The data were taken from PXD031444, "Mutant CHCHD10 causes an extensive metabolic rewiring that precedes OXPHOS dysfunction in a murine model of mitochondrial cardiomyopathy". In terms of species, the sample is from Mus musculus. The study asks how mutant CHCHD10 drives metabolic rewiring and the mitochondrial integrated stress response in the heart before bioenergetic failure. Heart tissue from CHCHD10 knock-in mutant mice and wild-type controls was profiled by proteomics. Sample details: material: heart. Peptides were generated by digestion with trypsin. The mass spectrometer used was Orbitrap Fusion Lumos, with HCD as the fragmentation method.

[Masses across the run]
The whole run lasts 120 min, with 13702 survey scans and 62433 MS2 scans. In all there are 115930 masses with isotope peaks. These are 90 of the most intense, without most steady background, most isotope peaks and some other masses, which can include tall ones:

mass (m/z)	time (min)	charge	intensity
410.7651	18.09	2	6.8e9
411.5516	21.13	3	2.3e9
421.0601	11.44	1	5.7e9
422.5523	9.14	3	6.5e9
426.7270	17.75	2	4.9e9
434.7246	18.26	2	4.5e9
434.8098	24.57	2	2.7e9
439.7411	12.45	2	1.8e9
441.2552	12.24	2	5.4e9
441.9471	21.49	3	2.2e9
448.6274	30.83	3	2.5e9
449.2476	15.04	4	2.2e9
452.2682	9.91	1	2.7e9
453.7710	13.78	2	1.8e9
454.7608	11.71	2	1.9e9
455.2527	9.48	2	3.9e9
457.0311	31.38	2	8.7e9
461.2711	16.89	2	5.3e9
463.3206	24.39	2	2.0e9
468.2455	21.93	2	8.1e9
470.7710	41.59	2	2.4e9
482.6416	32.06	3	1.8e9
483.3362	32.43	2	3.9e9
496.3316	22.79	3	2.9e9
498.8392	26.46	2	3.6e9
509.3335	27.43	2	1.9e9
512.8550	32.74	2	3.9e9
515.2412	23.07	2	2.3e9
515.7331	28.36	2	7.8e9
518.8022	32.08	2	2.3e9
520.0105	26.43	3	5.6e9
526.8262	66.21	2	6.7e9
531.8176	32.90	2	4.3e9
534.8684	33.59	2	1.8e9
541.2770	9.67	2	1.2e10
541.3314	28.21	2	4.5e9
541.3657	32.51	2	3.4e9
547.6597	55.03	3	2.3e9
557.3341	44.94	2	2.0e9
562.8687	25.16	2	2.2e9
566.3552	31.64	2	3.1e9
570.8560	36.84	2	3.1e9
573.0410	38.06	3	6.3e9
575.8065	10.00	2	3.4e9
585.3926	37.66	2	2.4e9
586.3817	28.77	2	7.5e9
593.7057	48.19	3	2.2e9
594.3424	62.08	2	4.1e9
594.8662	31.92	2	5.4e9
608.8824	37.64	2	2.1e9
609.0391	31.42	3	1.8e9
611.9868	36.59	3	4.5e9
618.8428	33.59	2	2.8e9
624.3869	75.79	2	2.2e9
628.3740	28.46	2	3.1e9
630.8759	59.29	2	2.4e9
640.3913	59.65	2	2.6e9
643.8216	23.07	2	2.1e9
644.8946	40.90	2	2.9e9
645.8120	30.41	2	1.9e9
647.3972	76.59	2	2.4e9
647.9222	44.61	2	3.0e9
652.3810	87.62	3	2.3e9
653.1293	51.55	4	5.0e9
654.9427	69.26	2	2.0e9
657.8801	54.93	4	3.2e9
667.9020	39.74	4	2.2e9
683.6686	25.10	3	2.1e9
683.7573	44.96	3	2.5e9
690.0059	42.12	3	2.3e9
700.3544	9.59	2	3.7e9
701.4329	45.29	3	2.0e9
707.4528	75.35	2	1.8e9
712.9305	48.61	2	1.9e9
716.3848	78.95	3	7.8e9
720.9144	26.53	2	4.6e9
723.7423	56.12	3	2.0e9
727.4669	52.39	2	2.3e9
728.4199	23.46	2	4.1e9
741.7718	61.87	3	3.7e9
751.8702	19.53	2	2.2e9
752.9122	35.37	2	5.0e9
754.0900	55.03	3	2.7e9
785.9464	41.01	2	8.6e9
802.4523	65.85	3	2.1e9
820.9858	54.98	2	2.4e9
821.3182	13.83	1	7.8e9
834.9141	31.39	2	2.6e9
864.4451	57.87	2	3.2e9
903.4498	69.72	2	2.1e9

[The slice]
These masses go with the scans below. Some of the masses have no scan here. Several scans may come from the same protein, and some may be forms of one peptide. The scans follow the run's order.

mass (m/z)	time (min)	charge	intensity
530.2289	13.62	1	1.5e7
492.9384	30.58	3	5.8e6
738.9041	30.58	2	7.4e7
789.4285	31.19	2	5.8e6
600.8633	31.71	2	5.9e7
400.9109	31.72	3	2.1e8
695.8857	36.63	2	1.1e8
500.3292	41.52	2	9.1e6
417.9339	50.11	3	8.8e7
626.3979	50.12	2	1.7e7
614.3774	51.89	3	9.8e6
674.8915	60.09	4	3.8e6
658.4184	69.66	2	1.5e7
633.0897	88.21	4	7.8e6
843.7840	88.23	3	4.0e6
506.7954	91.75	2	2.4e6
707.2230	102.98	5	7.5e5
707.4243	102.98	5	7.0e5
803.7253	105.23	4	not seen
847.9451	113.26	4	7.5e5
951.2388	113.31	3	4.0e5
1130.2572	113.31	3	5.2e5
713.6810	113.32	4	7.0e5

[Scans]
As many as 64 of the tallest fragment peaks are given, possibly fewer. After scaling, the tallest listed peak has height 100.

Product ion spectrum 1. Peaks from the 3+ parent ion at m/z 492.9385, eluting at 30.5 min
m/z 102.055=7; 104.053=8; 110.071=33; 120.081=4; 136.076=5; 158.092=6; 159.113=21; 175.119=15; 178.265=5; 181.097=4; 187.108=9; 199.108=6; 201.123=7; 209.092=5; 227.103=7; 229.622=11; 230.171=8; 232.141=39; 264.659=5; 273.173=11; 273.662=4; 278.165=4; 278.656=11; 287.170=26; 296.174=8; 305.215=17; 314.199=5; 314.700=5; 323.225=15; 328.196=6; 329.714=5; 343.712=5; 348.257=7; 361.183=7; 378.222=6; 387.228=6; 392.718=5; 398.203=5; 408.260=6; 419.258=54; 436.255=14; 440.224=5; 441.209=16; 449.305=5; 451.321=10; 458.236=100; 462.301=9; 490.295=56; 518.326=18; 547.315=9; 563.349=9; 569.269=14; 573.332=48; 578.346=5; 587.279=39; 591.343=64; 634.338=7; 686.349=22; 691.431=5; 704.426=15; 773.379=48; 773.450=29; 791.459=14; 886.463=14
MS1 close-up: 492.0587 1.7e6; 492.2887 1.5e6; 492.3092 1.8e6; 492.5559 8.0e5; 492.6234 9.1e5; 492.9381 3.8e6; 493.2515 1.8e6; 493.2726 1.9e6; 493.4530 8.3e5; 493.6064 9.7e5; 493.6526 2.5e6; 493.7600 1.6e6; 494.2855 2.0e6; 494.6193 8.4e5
Annotated peaks:
y1+	175.119
y2+	232.141
y3+	361.183
y3++	181.097
y4+	458.236
y4++	229.622
y5+	587.279
y6+	686.349
y7+	773.379
y8+	886.463
b1+	419.258
b2+	490.295
b3+	591.343
b4+	704.426
b5+	791.459
y1-NH3+	158.092
y4-H2O+	440.224
y4-NH3+	441.209
y5-H2O+	569.269
b3-H2O+	573.332
b5-H2O+	773.450
a2+	462.301
a3+	563.349
SV-CO internal	159.113
SV internal	187.108
EP-CO internal	199.108
LS internal	201.123
EP-H2O internal	209.092
EP internal	227.103
immonium E	102.055
tag ion	305.215
Possible sequences: {"(tmtpro)-NATLSVEPEGR": "99%"}

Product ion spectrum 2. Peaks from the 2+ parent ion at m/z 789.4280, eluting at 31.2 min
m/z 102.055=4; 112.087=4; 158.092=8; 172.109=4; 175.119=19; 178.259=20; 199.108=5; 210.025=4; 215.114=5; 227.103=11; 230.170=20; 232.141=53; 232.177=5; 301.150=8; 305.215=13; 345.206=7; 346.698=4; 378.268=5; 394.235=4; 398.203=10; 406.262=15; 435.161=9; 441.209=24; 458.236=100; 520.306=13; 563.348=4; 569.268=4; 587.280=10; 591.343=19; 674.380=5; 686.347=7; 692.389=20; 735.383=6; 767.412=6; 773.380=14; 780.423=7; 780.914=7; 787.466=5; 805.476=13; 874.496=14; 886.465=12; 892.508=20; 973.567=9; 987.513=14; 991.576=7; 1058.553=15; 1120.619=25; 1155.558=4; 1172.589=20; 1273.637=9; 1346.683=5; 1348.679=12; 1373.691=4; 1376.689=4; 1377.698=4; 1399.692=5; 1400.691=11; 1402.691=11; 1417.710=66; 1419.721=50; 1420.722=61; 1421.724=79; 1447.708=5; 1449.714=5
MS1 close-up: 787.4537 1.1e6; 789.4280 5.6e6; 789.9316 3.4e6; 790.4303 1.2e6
Relative to scan 1, the neutral mass is about 101.05 Da heavier. Shared peaks include that scan's y1+, y2+, y4+, y5+, y6+, y7+ and y8+. Shifted by that mass: scan 1's b1+ to 520.306 (b2+ here), b2+ to 591.343 (b3+ here), b3+ to 692.389 (b4+ here), b4+ to 805.476 (b5+ here), b5+ to 892.508 (b6+ here).
Annotated peaks:
y1+	175.119
y2+	232.141
y4+	458.236
y5+	587.280
y6+	686.347
y7+	773.380
y8+	886.465
y9+	987.513
y10+	1058.553
y11+	1172.589
b1+	406.262
b2+	520.306
b3+	591.343
b4+	692.389
b5+	805.476
b6+	892.508
b7+	991.576
b8+	1120.619
y1-NH3+	158.092
y2-NH3+	215.114
y4-NH3+	441.209
y5-H2O+	569.268
y11-NH3+	1155.558
b4-H2O+	674.380
b5-H2O+	787.466
b6-H2O+	874.496
b7-H2O+	973.567
a1+	378.268
a3+	563.348
parent-H2O++	780.423
parent-NH3++	780.914
EP-CO internal	199.108
EP internal	227.103
immonium E	102.055
immonium R-NH3	112.087
tag ion	305.215
Possible sequences: {"(tmtpro)-TNATLSVEPEGR": "99%"}

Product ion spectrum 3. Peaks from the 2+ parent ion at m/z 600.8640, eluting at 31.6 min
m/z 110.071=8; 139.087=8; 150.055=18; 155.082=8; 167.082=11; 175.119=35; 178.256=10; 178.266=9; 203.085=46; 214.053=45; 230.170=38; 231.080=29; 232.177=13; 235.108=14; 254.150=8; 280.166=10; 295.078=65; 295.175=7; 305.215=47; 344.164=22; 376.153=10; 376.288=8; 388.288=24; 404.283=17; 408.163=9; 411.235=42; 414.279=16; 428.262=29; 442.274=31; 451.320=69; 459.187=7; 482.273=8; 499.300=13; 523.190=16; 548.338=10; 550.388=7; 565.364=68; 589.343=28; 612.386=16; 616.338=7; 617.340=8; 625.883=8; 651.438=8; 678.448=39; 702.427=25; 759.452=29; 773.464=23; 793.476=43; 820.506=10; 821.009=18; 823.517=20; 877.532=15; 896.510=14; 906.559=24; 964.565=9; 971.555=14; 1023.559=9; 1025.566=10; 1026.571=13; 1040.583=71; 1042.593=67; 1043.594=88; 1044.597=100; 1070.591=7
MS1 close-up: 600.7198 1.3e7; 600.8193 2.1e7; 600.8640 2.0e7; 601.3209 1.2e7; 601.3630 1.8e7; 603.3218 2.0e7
Annotated peaks:
y1+	175.119
y4+	428.262
y5+	499.300
y6+	612.386
y7+	759.452
b1+	442.274
b2+	589.343
b3+	702.427
b4+	773.464
y4-NH3+	411.235
y5-NH3+	482.273
a1+	414.279
immonium H	110.071
tag ion	305.215
Possible sequences: {"(tmtpro)-HFLAPGVR": "99%"}

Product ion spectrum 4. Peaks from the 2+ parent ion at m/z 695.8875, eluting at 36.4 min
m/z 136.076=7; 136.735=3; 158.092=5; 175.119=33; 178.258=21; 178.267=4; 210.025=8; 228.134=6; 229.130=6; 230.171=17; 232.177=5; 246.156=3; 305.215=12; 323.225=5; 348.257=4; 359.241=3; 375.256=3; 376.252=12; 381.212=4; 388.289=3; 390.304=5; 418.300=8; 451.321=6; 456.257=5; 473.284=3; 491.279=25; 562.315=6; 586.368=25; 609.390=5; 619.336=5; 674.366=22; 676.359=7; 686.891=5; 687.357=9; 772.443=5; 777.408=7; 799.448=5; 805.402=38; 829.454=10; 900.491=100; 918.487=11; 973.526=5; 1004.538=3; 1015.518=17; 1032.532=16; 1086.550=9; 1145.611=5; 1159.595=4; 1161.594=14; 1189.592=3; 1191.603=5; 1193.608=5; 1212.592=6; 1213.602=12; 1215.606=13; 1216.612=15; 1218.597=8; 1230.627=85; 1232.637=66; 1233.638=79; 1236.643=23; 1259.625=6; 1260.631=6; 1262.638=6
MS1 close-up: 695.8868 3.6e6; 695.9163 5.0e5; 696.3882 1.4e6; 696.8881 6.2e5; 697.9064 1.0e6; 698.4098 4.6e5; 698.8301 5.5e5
Annotated peaks:
y1+	175.119
y2+	246.156
y3+	359.241
y4+	473.284
y5+	586.368
y8+	829.454
y9+	900.491
y10+	1015.518
b1+	376.252
b2+	491.279
b3+	562.315
b4+	619.336
b5+	676.359
b6+	805.402
b7+	918.487
b8+	1032.532
b9+	1145.611
y1-NH3+	158.092
y2-NH3+	229.130
y4-NH3+	456.257
a1+	348.257
a6+	777.408
a8+	1004.538
tag ion	305.215
Possible sequences: {"(tmtpro)-ADAGGELNLAR": "99%"}

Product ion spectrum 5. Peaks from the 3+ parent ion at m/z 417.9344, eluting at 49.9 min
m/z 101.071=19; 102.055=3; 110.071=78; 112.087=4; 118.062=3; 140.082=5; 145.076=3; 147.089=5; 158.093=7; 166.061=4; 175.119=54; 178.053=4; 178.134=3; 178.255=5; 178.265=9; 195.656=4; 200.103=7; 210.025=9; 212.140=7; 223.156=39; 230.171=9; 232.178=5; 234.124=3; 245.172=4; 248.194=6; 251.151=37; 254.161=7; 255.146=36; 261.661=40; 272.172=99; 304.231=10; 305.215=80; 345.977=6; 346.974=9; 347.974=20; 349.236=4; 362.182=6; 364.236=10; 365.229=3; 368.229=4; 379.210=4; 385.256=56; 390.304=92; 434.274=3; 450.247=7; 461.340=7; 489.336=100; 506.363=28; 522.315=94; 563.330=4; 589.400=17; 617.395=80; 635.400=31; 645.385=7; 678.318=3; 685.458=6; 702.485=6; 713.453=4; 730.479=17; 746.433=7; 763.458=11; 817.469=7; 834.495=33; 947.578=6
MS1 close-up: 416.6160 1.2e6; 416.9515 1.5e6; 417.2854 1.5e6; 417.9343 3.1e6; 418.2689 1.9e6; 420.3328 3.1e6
Annotated peaks:
y1+	175.119
y2+	272.172
y3+	385.256
y4+	522.315
y4++	261.661
y5+	635.400
y6+	763.458
y7+	834.495
b2+	489.336
b3+	617.395
b4+	730.479
b5++	434.274
y1-NH3+	158.093
y2-H2O+	254.161
y2-NH3+	255.146
y3-NH3+	368.229
y6-NH3+	746.433
y7-NH3+	817.469
b4-NH3+	713.453
a1+	390.304
a2+	461.340
a3+	589.400
a4+	702.485
AQ internal	200.103
IH-CO internal	223.156
IH internal	251.151
IHI internal	364.236
QIH internal	379.210
AQIH internal	450.247
immonium Q	101.071
immonium H	110.071
immonium R-NH3	112.087
tag ion	305.215
Possible sequences: {"(tmtpro)-LAQIHIPR": "99%"}

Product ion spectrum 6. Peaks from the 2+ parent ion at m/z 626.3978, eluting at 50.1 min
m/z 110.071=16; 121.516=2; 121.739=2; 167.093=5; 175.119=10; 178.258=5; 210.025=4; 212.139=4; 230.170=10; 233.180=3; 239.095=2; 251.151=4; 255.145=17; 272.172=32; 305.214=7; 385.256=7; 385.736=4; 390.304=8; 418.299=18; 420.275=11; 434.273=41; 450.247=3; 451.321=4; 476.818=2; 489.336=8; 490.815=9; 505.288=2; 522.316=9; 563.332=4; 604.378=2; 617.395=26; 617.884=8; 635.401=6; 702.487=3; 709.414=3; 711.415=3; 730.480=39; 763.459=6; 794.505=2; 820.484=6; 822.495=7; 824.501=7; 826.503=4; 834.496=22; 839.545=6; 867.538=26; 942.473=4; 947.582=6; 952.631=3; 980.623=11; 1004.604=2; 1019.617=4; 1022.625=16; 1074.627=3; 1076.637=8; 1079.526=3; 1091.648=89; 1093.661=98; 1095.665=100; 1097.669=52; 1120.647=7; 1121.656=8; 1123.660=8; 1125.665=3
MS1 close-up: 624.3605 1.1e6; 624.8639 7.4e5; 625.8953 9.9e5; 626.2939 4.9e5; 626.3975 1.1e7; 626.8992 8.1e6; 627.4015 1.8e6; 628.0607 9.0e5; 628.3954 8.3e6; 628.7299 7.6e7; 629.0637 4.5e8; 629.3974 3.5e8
The same neutral mass as scan 5, at another charge and at about the same time. Recurring here: scan 5's b5++, y1+, y2+, y3+, y4+, y5+, y6+ and y7+.
Annotated peaks:
y1+	175.119
y2+	272.172
y3+	385.256
y4+	522.316
y5+	635.401
y6+	763.459
y7+	834.496
b1+	418.299
b2+	489.336
b3+	617.395
b4+	730.480
b5+	867.538
b5++	434.273
b6+	980.623
b6++	490.815
y2-NH3+	255.145
y4-NH3+	505.288
a1+	390.304
a4+	702.487
a5+	839.545
a6+	952.631
parent-NH3++	617.884
AQIH internal	450.247
immonium H	110.071
tag ion	305.214
Possible sequences: {"(tmtpro)-LAQIHIPR": "99%"}

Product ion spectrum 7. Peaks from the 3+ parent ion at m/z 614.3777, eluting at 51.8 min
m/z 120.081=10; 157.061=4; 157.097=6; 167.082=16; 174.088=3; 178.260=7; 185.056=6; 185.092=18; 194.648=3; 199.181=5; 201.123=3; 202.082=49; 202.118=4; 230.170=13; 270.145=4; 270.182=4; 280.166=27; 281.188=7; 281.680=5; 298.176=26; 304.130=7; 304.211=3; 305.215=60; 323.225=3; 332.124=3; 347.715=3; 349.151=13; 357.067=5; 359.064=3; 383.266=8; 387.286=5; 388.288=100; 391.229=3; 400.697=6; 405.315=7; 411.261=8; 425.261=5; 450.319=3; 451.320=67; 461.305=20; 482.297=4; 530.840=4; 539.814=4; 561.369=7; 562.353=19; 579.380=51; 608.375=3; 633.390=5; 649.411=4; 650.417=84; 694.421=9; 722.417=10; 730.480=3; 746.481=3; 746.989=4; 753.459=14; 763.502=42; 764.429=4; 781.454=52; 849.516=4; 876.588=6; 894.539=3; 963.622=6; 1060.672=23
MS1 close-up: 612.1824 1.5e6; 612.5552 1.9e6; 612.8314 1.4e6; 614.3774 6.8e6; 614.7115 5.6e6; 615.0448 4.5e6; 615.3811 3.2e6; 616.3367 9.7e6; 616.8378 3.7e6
Annotated peaks:
y1+	451.320
y2+	579.380
y3+	650.417
y4+	763.502
y5+	876.588
y6+	963.622
y7+	1060.672
y7++	530.840
y8++	746.989
b2+	202.082
b3+	349.151
b4+	781.454
b4++	391.229
b7++	539.814
y2-H2O+	561.369
y2-NH3+	562.353
y2-NH3++	281.680
y3-NH3+	633.390
y4-NH3+	746.481
b2-NH3+	185.056
b3-NH3+	332.124
b4-NH3+	764.429
a2+	174.088
a4+	753.459
parent-H2O+++	608.375
PS-CO internal	157.097
PS-H2O internal	167.082
PS internal	185.092
SL internal	201.123
PSL-H2O internal	280.166
PSL internal	298.176
PSLL internal	411.261
PSLLA internal	482.297
NFK(tmtpro) internal	694.421
K(tmtpro)PSL internal	730.480
immonium F	120.081
tag ion	305.215
Possible sequences: {"SNFK(tmtpro)PSLLAQK(tmtpro)": "99%"}

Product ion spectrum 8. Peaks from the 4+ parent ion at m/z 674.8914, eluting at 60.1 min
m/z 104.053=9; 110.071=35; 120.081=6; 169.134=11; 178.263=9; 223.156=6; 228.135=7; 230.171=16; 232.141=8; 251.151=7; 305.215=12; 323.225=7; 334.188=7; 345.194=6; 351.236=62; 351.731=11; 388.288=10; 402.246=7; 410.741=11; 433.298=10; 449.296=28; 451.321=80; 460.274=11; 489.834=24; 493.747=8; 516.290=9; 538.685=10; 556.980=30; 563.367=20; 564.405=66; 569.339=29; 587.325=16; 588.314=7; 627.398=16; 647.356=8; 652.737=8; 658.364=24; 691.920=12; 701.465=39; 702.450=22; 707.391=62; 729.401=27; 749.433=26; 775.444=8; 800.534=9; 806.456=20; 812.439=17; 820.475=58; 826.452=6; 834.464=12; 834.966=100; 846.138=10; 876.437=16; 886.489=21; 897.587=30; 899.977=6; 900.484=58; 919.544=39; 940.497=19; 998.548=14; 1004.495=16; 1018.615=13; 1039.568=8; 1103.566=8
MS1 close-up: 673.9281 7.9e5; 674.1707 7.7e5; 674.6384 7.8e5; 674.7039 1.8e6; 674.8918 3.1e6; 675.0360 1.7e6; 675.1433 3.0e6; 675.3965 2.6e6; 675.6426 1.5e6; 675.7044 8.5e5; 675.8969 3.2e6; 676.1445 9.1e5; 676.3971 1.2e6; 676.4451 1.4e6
Annotated peaks:
y1+	451.321
y2+	564.405
y3+	701.465
y3++	351.236
y4+	800.534
y5+	897.587
y5++	449.296
b3++	489.834
b4++	563.367
b5++	627.398
b6++	691.920
b7++	749.433
b8++	806.456
b9++	834.966
b10++	900.484
b12++	998.548
b9-NH3++	826.452
b11-NH3++	940.497
HL-CO internal	223.156
HL internal	251.151
PVH internal	334.188
immonium M	104.053
immonium H	110.071
immonium F	120.081
tag ion	305.215
Possible sequences: {"(tmtpro)-QK(tmtpro)LFQEDNGMPVHLK(tmtpro)": "99%"}

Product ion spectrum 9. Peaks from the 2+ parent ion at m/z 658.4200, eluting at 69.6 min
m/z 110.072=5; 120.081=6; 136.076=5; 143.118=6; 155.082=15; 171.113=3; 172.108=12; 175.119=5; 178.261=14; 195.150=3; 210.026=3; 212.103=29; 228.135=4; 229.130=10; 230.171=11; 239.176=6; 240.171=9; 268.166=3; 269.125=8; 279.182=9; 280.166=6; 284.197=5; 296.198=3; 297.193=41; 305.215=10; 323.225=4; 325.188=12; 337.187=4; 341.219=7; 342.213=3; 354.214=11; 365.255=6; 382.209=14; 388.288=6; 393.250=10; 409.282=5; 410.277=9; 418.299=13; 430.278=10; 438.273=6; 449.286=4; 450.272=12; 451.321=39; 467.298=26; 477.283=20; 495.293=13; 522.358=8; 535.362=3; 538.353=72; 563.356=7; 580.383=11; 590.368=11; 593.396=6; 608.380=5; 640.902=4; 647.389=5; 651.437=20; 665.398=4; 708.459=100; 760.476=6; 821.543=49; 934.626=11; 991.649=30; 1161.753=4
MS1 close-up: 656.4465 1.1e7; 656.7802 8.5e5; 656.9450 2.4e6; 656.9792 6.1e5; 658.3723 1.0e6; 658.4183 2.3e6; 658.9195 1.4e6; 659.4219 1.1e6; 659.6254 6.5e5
Annotated peaks:
y1+	451.321
y2+	538.353
y3+	651.437
y4+	708.459
y5+	821.543
y6+	934.626
y7+	991.649
y9+	1161.753
b2+	155.082
b3+	212.103
b4+	325.188
b5+	382.209
b6+	495.293
b7+	608.380
b8+	665.398
b6-H2O+	477.283
b7-H2O+	590.368
b8-H2O+	647.389
b9-H2O+	760.476
a4+	297.193
a5+	354.214
a6+	467.298
a7+	580.383
GI-CO internal	143.118
GI internal	171.113
GIG internal	228.135
PGI internal	268.166
IGL internal	284.197
GIGL internal	341.219
PGIGL internal	438.273
tag ion	305.215
Possible sequences: {"GPGIGLLGISK(tmtpro)": "99%"}

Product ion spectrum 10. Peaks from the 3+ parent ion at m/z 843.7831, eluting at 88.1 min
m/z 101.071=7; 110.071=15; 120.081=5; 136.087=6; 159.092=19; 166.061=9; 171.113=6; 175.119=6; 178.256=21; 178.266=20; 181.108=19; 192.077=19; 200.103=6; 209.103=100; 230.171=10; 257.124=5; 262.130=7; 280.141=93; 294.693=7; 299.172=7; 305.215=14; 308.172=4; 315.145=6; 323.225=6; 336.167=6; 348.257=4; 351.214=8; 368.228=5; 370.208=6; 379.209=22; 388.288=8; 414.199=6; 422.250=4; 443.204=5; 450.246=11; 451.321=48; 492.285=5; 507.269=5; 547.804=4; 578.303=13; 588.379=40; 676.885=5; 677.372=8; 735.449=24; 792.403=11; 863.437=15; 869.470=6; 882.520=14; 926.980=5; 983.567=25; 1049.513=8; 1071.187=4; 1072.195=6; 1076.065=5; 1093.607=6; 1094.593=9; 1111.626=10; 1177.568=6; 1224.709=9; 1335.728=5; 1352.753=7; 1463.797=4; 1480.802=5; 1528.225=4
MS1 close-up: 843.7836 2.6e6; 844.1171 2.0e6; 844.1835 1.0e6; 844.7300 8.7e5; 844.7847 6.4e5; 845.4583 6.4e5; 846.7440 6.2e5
Annotated peaks:
y1+	451.321
y2+	588.379
y2++	294.693
y3+	735.449
y3++	368.228
y4+	882.520
y5+	983.567
y5++	492.285
y6+	1111.626
y7+	1224.709
y8+	1352.753
y8++	676.885
y9+	1480.802
y11++	869.470
y12++	926.980
y15++	1076.065
b2+	209.103
b3+	280.141
b4+	379.209
b5+	450.246
b6+	578.303
b7+	677.372
b8+	792.403
b9+	863.437
b10+	1049.513
b11+	1177.568
y6-H2O+	1093.607
y6-NH3+	1094.593
y6-NH3++	547.804
y8-NH3+	1335.728
y9-NH3+	1463.797
b3-H2O+	262.130
a2+	181.108
a4+	351.214
a5+	422.250
AV internal	171.113
AQ internal	200.103
QQ internal	257.124
VAQ internal	299.172
HAV internal	308.172
WQ internal	315.145
QQL internal	370.208
AQVD internal	414.199
WQQ internal	443.204
immonium Q	101.071
immonium H	110.071
immonium F	120.081
immonium W	159.092
tag ion	305.215
Possible sequences: {"AHAVAQVDAWQQLQTFFHK(tmtpro)": "99%"}

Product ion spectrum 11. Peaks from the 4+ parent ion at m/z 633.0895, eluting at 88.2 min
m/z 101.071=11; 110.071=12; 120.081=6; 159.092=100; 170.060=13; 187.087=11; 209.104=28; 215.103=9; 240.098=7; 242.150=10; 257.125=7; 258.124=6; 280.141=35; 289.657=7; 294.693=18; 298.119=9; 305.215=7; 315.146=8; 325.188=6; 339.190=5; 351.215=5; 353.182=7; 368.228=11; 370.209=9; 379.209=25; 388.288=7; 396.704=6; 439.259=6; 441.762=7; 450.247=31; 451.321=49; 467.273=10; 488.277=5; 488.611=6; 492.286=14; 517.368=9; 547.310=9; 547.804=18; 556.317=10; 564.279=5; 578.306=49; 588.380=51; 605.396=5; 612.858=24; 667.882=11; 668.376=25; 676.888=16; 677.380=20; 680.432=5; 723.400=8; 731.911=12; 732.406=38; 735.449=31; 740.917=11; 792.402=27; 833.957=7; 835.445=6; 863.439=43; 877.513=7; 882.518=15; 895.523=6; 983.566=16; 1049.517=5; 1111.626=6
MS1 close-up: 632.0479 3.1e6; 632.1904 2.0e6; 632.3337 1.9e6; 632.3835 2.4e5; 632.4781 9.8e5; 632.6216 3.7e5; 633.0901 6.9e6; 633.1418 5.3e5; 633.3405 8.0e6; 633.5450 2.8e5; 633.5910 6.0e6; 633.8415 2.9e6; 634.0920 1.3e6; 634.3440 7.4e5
The same neutral mass as scan 10, at another charge and at about the same time. Shared peaks include that scan's y2++, y3+, y3++, y4+, y5+, y5++, y6+ and y8++.
Annotated peaks:
y1+	451.321
y2+	588.380
y2++	294.693
y3+	735.449
y3++	368.228
y4+	882.518
y4++	441.762
y5+	983.566
y5++	492.286
y6+	1111.626
y6++	556.317
y7++	612.858
y8++	676.888
y9++	740.917
y10++	833.957
b2+	209.104
b3+	280.141
b4+	379.209
b5+	450.247
b6+	578.306
b6++	289.657
b7+	677.380
b7++	339.190
b8+	792.402
b8++	396.704
b9+	863.439
b10+	1049.517
y6-H2O++	547.310
y6-NH3++	547.804
y8-H2O++	667.882
y8-NH3++	668.376
y9-H2O++	731.911
y9-NH3++	732.406
a4+	351.215
a9+	835.445
VD internal	215.103
QL internal	242.150
QQ internal	257.125
AW internal	258.124
WQ internal	315.146
QQL internal	370.209
immonium Q	101.071
immonium H	110.071
immonium F	120.081
immonium W	159.092
tag ion	305.215
Possible sequences: {"AHAVAQVDAWQQLQTFFHK(tmtpro)": "99%"}

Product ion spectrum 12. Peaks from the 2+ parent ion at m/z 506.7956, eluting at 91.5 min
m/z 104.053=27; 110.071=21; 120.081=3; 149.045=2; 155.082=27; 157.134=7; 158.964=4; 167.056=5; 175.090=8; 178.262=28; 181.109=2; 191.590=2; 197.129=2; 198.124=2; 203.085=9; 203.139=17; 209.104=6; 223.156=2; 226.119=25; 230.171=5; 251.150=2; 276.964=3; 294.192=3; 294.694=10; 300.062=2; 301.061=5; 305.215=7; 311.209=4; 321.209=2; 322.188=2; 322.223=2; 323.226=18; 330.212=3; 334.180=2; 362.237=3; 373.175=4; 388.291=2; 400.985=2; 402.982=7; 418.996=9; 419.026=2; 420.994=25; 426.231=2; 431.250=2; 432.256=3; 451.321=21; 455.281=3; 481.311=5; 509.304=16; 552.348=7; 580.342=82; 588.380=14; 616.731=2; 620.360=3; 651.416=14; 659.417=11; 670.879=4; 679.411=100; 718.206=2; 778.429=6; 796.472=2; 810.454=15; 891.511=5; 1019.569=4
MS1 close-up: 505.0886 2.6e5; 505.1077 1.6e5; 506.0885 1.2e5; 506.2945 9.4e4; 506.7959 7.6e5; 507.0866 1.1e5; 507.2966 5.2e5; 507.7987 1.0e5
Annotated peaks:
y2+	203.139
y3+	334.180
b1+	362.237
b2+	509.304
b3+	580.342
b4+	679.411
b5+	810.454
a2+	481.311
a3+	552.348
a4+	651.416
MA-CO internal	175.090
MA internal	203.085
immonium M	104.053
immonium F	120.081
tag ion	305.215
Possible sequences: {"(tmtpro)-GFAVMAL": "85%"}

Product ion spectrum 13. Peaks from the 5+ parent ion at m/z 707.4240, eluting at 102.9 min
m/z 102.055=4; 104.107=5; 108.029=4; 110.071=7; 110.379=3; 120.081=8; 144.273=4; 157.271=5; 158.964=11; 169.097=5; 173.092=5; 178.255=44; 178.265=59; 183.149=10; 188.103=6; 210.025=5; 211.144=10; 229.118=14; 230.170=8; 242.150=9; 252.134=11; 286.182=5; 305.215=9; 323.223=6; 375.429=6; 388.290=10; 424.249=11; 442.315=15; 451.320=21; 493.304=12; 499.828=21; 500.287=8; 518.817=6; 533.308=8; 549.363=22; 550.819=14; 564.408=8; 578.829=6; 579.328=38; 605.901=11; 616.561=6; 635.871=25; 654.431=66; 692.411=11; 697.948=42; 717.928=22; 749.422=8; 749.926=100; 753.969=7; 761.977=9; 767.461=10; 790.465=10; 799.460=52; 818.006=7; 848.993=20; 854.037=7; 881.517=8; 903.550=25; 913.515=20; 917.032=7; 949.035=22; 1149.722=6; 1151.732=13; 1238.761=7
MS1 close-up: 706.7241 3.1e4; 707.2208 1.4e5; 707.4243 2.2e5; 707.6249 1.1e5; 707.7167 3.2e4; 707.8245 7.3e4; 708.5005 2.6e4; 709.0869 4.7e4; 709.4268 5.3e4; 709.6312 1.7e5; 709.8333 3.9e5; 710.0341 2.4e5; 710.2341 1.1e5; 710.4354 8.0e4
Annotated peaks:
y1+	451.320
y2++	442.315
y3++	499.828
y4++	549.363
y5++	605.901
y6++	654.431
y7++	697.948
y8++	761.977
y10++	854.037
b3++	493.304
b4++	550.819
b5++	579.328
b6++	635.871
b7++	692.411
b8++	749.926
b9++	799.460
b10++	848.993
b11++	913.515
b12++	949.035
PL-CO internal	183.149
PL internal	211.144
LD internal	229.118
LQ internal	242.150
immonium E	102.055
tag ion	305.215
Possible sequences: {"(tmtpro)-M(ox)TK(tmtpro)DGLLDVVEALQSPLVDK(tmtpro)K(tmtpro) selected as M+1": "99%"}

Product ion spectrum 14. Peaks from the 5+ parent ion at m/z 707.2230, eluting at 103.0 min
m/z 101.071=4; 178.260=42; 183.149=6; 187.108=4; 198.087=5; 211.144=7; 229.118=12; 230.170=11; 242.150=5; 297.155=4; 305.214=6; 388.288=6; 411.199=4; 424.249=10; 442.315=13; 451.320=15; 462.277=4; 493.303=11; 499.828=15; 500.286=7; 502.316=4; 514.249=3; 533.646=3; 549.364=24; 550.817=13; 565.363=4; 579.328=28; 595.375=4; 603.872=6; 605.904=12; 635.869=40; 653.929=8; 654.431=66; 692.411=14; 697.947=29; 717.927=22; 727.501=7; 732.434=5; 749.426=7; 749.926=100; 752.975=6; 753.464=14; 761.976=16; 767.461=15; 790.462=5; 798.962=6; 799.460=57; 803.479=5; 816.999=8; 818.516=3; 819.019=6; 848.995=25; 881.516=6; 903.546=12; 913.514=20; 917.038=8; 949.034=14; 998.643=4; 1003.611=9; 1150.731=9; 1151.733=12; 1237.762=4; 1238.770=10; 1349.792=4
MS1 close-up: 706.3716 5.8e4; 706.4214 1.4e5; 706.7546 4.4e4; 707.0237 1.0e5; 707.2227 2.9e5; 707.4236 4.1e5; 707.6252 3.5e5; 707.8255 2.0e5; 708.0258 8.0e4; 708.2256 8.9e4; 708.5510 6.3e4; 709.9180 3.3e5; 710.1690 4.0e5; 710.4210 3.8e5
Annotated peaks:
y1+	451.320
y2++	442.315
y3+	998.643
y3++	499.828
y4++	549.364
y5++	605.904
y6++	654.431
y7++	697.947
y8++	761.976
y9++	818.516
b3++	493.303
b4++	550.817
b5++	579.328
b6++	635.869
b7++	692.411
b8++	749.926
b9++	799.460
b10++	848.995
b11++	913.514
b12++	949.034
y8-H2O++	752.975
y8-NH3++	753.464
b9-H2O++	790.462
PL-CO internal	183.149
PL internal	211.144
LD internal	229.118
LQ internal	242.150
immonium Q	101.071
tag ion	305.214
y9++ isotope	819.019
Possible sequences: {"(tmtpro)-M(ox)TK(tmtpro)DGLLDVVEALQSPLVDK(tmtpro)K(tmtpro)": "99%"}

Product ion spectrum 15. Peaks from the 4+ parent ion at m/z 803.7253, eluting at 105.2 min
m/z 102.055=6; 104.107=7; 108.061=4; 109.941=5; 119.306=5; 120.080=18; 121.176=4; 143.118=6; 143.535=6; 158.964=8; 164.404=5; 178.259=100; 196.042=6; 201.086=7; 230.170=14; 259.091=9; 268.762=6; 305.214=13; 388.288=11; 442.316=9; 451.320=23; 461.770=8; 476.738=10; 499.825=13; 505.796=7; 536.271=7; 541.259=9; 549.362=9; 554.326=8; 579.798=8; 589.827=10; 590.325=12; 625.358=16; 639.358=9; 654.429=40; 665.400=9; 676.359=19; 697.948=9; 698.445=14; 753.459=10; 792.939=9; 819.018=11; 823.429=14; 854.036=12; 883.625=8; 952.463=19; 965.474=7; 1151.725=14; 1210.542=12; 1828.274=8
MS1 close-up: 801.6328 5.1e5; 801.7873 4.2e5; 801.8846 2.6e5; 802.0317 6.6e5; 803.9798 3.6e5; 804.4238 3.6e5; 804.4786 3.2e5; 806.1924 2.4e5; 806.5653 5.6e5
Against scan 14, this peptide measures about 320.21 Da lighter. Recurring here: scan 14's y1+, y2++, y3++, y4++, y6++ and y7++. Moved by the same mass, divided by the ion's charge: that scan's b8++ to 589.827, b9++ to 639.358.
Annotated peaks:
y1+	451.320
y2+	883.625
y2++	442.316
y3++	499.825
y4++	549.362
y6++	654.429
y7++	697.948
y10++	854.036
b3+	665.400
b8++	589.827
b9++	639.358
y8-NH3++	753.459
immonium E	102.055
tag ion	305.214
b8++ isotope	590.325
y7++ isotope	698.445
Possible sequences: {"MTK(tmtpro)DGLLDVVEALQSPLVDK(tmtpro)K(tmtpro)": "99%"}

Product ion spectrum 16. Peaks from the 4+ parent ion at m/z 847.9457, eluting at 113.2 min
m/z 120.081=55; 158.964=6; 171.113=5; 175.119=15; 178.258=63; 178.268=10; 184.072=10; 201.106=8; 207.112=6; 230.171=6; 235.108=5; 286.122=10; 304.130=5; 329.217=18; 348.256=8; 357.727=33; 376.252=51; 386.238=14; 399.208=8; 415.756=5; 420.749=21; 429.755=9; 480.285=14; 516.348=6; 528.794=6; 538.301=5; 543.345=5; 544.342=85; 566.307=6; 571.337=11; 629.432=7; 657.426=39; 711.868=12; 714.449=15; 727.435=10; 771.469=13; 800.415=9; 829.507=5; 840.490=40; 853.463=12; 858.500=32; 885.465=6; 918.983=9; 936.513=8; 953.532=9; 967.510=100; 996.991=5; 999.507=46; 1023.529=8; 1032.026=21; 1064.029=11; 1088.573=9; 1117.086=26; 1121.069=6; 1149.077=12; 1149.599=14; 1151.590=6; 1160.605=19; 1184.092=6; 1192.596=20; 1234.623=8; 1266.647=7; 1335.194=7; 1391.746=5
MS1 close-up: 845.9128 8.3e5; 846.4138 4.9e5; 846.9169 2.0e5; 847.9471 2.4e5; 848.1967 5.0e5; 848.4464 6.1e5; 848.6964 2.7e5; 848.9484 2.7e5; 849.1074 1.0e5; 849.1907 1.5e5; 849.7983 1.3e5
Annotated peaks:
y1+	175.119
y4+	571.337
y5+	727.435
y7+	953.532
y12++	800.415
y14++	885.465
y16++	999.507
y17++	1064.029
y19++	1149.077
y20++	1192.596
b1+	376.252
b3+	544.342
b4+	657.426
b5+	714.449
b6+	771.469
b7+	858.500
b12+	1391.746
y7-NH3+	936.513
y14-CH4SO++	853.463
y16-CH4SO++	967.510
y17-CH4SO++	1032.026
y19-CH4SO++	1117.086
y20-CH4SO++	1160.605
y20-NH3++	1184.092
b7-H2O+	840.490
a1+	348.256
a3+	516.348
a4+	629.432
LG internal	171.113
SF-CO internal	207.112
SF internal	235.108
PMG internal	286.122
PMGL internal	399.208
immonium F	120.081
Possible sequences: {"(tmtpro)-APALGGSFSGLEPMGLLWAM(ox)EPERPLWR": "90%", "(tmtpro)-APALGGSFSGLEPM(ox)GLLWAMEPERPLWR": "5%"}
The doubt is over which residue is modified.

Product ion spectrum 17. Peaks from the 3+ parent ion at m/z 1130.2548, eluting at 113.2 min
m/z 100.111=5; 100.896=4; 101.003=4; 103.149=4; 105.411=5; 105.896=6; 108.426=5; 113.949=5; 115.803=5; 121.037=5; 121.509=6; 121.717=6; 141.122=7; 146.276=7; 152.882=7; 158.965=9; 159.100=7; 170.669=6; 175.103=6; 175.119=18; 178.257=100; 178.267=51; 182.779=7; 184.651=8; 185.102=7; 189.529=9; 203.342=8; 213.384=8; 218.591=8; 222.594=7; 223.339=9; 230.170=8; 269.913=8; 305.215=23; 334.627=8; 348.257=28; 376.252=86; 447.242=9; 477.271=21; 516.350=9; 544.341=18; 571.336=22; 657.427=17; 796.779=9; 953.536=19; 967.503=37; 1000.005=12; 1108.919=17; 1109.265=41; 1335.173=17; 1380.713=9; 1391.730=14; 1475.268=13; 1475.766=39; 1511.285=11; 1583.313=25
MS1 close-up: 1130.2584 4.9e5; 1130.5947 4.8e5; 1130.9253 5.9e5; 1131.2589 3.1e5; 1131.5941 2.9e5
Annotated peaks:
y1+	175.119
y4+	571.336
y7+	953.536
y7++	477.271
b1+	376.252
b3+	544.341
b4+	657.427
a1+	348.257
a3+	516.350
parent-CH4SO+++	1108.919
tag ion	305.215
Possible sequences: {"(tmtpro)-APALGGSFSGLEPM(ox)GLLWAMEPERPLWR": "45%", "(tmtpro)-APALGGSFSGLEPMGLLWAM(ox)EPERPLWR": "40%"}
The doubt is over which residue is modified.

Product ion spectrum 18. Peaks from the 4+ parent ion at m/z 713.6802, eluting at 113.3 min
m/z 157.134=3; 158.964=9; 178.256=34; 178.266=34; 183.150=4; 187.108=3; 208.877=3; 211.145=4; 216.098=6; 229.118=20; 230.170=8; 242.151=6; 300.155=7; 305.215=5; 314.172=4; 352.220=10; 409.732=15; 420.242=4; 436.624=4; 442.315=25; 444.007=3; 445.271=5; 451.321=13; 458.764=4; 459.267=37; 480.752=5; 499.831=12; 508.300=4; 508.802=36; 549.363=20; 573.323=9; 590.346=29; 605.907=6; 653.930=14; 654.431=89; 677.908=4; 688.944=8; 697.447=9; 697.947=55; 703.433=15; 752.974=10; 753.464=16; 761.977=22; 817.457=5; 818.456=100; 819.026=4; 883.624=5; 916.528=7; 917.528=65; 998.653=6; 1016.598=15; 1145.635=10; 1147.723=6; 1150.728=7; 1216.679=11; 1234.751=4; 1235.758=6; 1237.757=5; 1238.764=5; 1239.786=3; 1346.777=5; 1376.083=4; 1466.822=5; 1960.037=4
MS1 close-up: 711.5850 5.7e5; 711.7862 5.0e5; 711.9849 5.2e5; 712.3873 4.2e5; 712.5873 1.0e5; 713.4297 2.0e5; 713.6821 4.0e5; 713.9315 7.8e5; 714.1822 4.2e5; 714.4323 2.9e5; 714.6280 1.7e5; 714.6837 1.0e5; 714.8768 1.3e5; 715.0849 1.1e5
Compared with scan 15, this peptide measures about 360.18 Da lighter. The peaks in common include that scan's y1+, y2+, y2++, y3++, y4++, y6++ and y7++.
Annotated peaks:
y1+	451.321
y2+	883.624
y2++	442.315
y3+	998.653
y3++	499.831
y4++	549.363
y5++	605.907
y6++	654.431
y6+++	436.624
y7++	697.947
y8++	761.977
b1+	420.242
b3+	590.346
b4+	703.433
b5+	818.456
b6+	917.528
b7+	1016.598
b8+	1145.635
b9+	1216.679
y7-H2O++	688.944
y8-H2O++	752.974
y8-NH3++	753.464
PL-CO internal	183.150
PL internal	211.145
QS internal	216.098
LD internal	229.118
LQ internal	242.151
VEA internal	300.155
DVV internal	314.172
tag ion	305.215
Possible sequences: {"(tmtpro)-DGLLDVVEALQSPLVDK(tmtpro)K(tmtpro)": "99%"}

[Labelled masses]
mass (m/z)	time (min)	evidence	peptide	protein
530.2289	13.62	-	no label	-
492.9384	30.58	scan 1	(tmtpro)-NATLSVEPEGR	Acot2
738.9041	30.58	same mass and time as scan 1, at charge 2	(tmtpro)-NATLSVEPEGR	Acot2
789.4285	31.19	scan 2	(tmtpro)-TNATLSVEPEGR	Acot2
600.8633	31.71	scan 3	(tmtpro)-HFLAPGVR	Acot2 (or a close relative)
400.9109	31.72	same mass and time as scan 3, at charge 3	(tmtpro)-HFLAPGVR	Acot2 (or a close relative)
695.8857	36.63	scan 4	(tmtpro)-ADAGGELNLAR	Acot2
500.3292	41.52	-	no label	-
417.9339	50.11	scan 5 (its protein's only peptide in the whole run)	(tmtpro)-LAQIHIPR	Serpina1e (rests on one peptide)
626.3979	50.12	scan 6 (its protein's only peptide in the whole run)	(tmtpro)-LAQIHIPR	Serpina1e (rests on one peptide)
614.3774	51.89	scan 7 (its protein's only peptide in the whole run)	SNFK(tmtpro)PSLLAQK(tmtpro)	Ap2m1 (rests on one peptide)
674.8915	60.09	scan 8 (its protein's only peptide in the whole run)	(tmtpro)-QK(tmtpro)LFQEDNGMPVHLK(tmtpro)	Cox7a2 (rests on one peptide)
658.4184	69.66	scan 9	GPGIGLLGISK(tmtpro)	Acot2 (or a close relative)
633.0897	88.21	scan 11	AHAVAQVDAWQQLQTFFHK(tmtpro)	Acot2
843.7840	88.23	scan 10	AHAVAQVDAWQQLQTFFHK(tmtpro)	Acot2
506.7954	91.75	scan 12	(tmtpro)-GFAVMAL	Acot2 (or a close relative)
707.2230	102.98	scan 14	(tmtpro)-M(ox)TK(tmtpro)DGLLDVVEALQSPLVDK(tmtpro)K(tmtpro)	Acot2
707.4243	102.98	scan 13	(tmtpro)-M(ox)TK(tmtpro)DGLLDVVEALQSPLVDK(tmtpro)K(tmtpro) selected as M+1	Acot2
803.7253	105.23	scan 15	MTK(tmtpro)DGLLDVVEALQSPLVDK(tmtpro)K(tmtpro)	Acot2
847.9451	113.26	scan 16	(tmtpro)-APALGGSFSGLEPMGLLWAM(ox)EPERPLWR (site uncertain)	Acot2
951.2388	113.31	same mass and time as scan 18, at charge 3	(tmtpro)-DGLLDVVEALQSPLVDK(tmtpro)K(tmtpro)	Acot2
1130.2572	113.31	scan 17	(tmtpro)-APALGGSFSGLEPM(ox)GLLWAMEPERPLWR (site uncertain)	Acot2
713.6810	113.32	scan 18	(tmtpro)-DGLLDVVEALQSPLVDK(tmtpro)K(tmtpro)	Acot2

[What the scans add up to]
- Scans 1, 2, 3, 4, 9, 10, 11, 12, 13, 14, 15, 16, 17 and 18: 10 peptides of Acyl-coenzyme A thioesterase 2, mitochondrial (Acot2, Q9QYR9). These scans cover residues 42-53, 95-133, 169-176, 223-229, 264-274, 325-345 and 429-447 of its 453 residues. 3 of the peptides could also come from a close relative.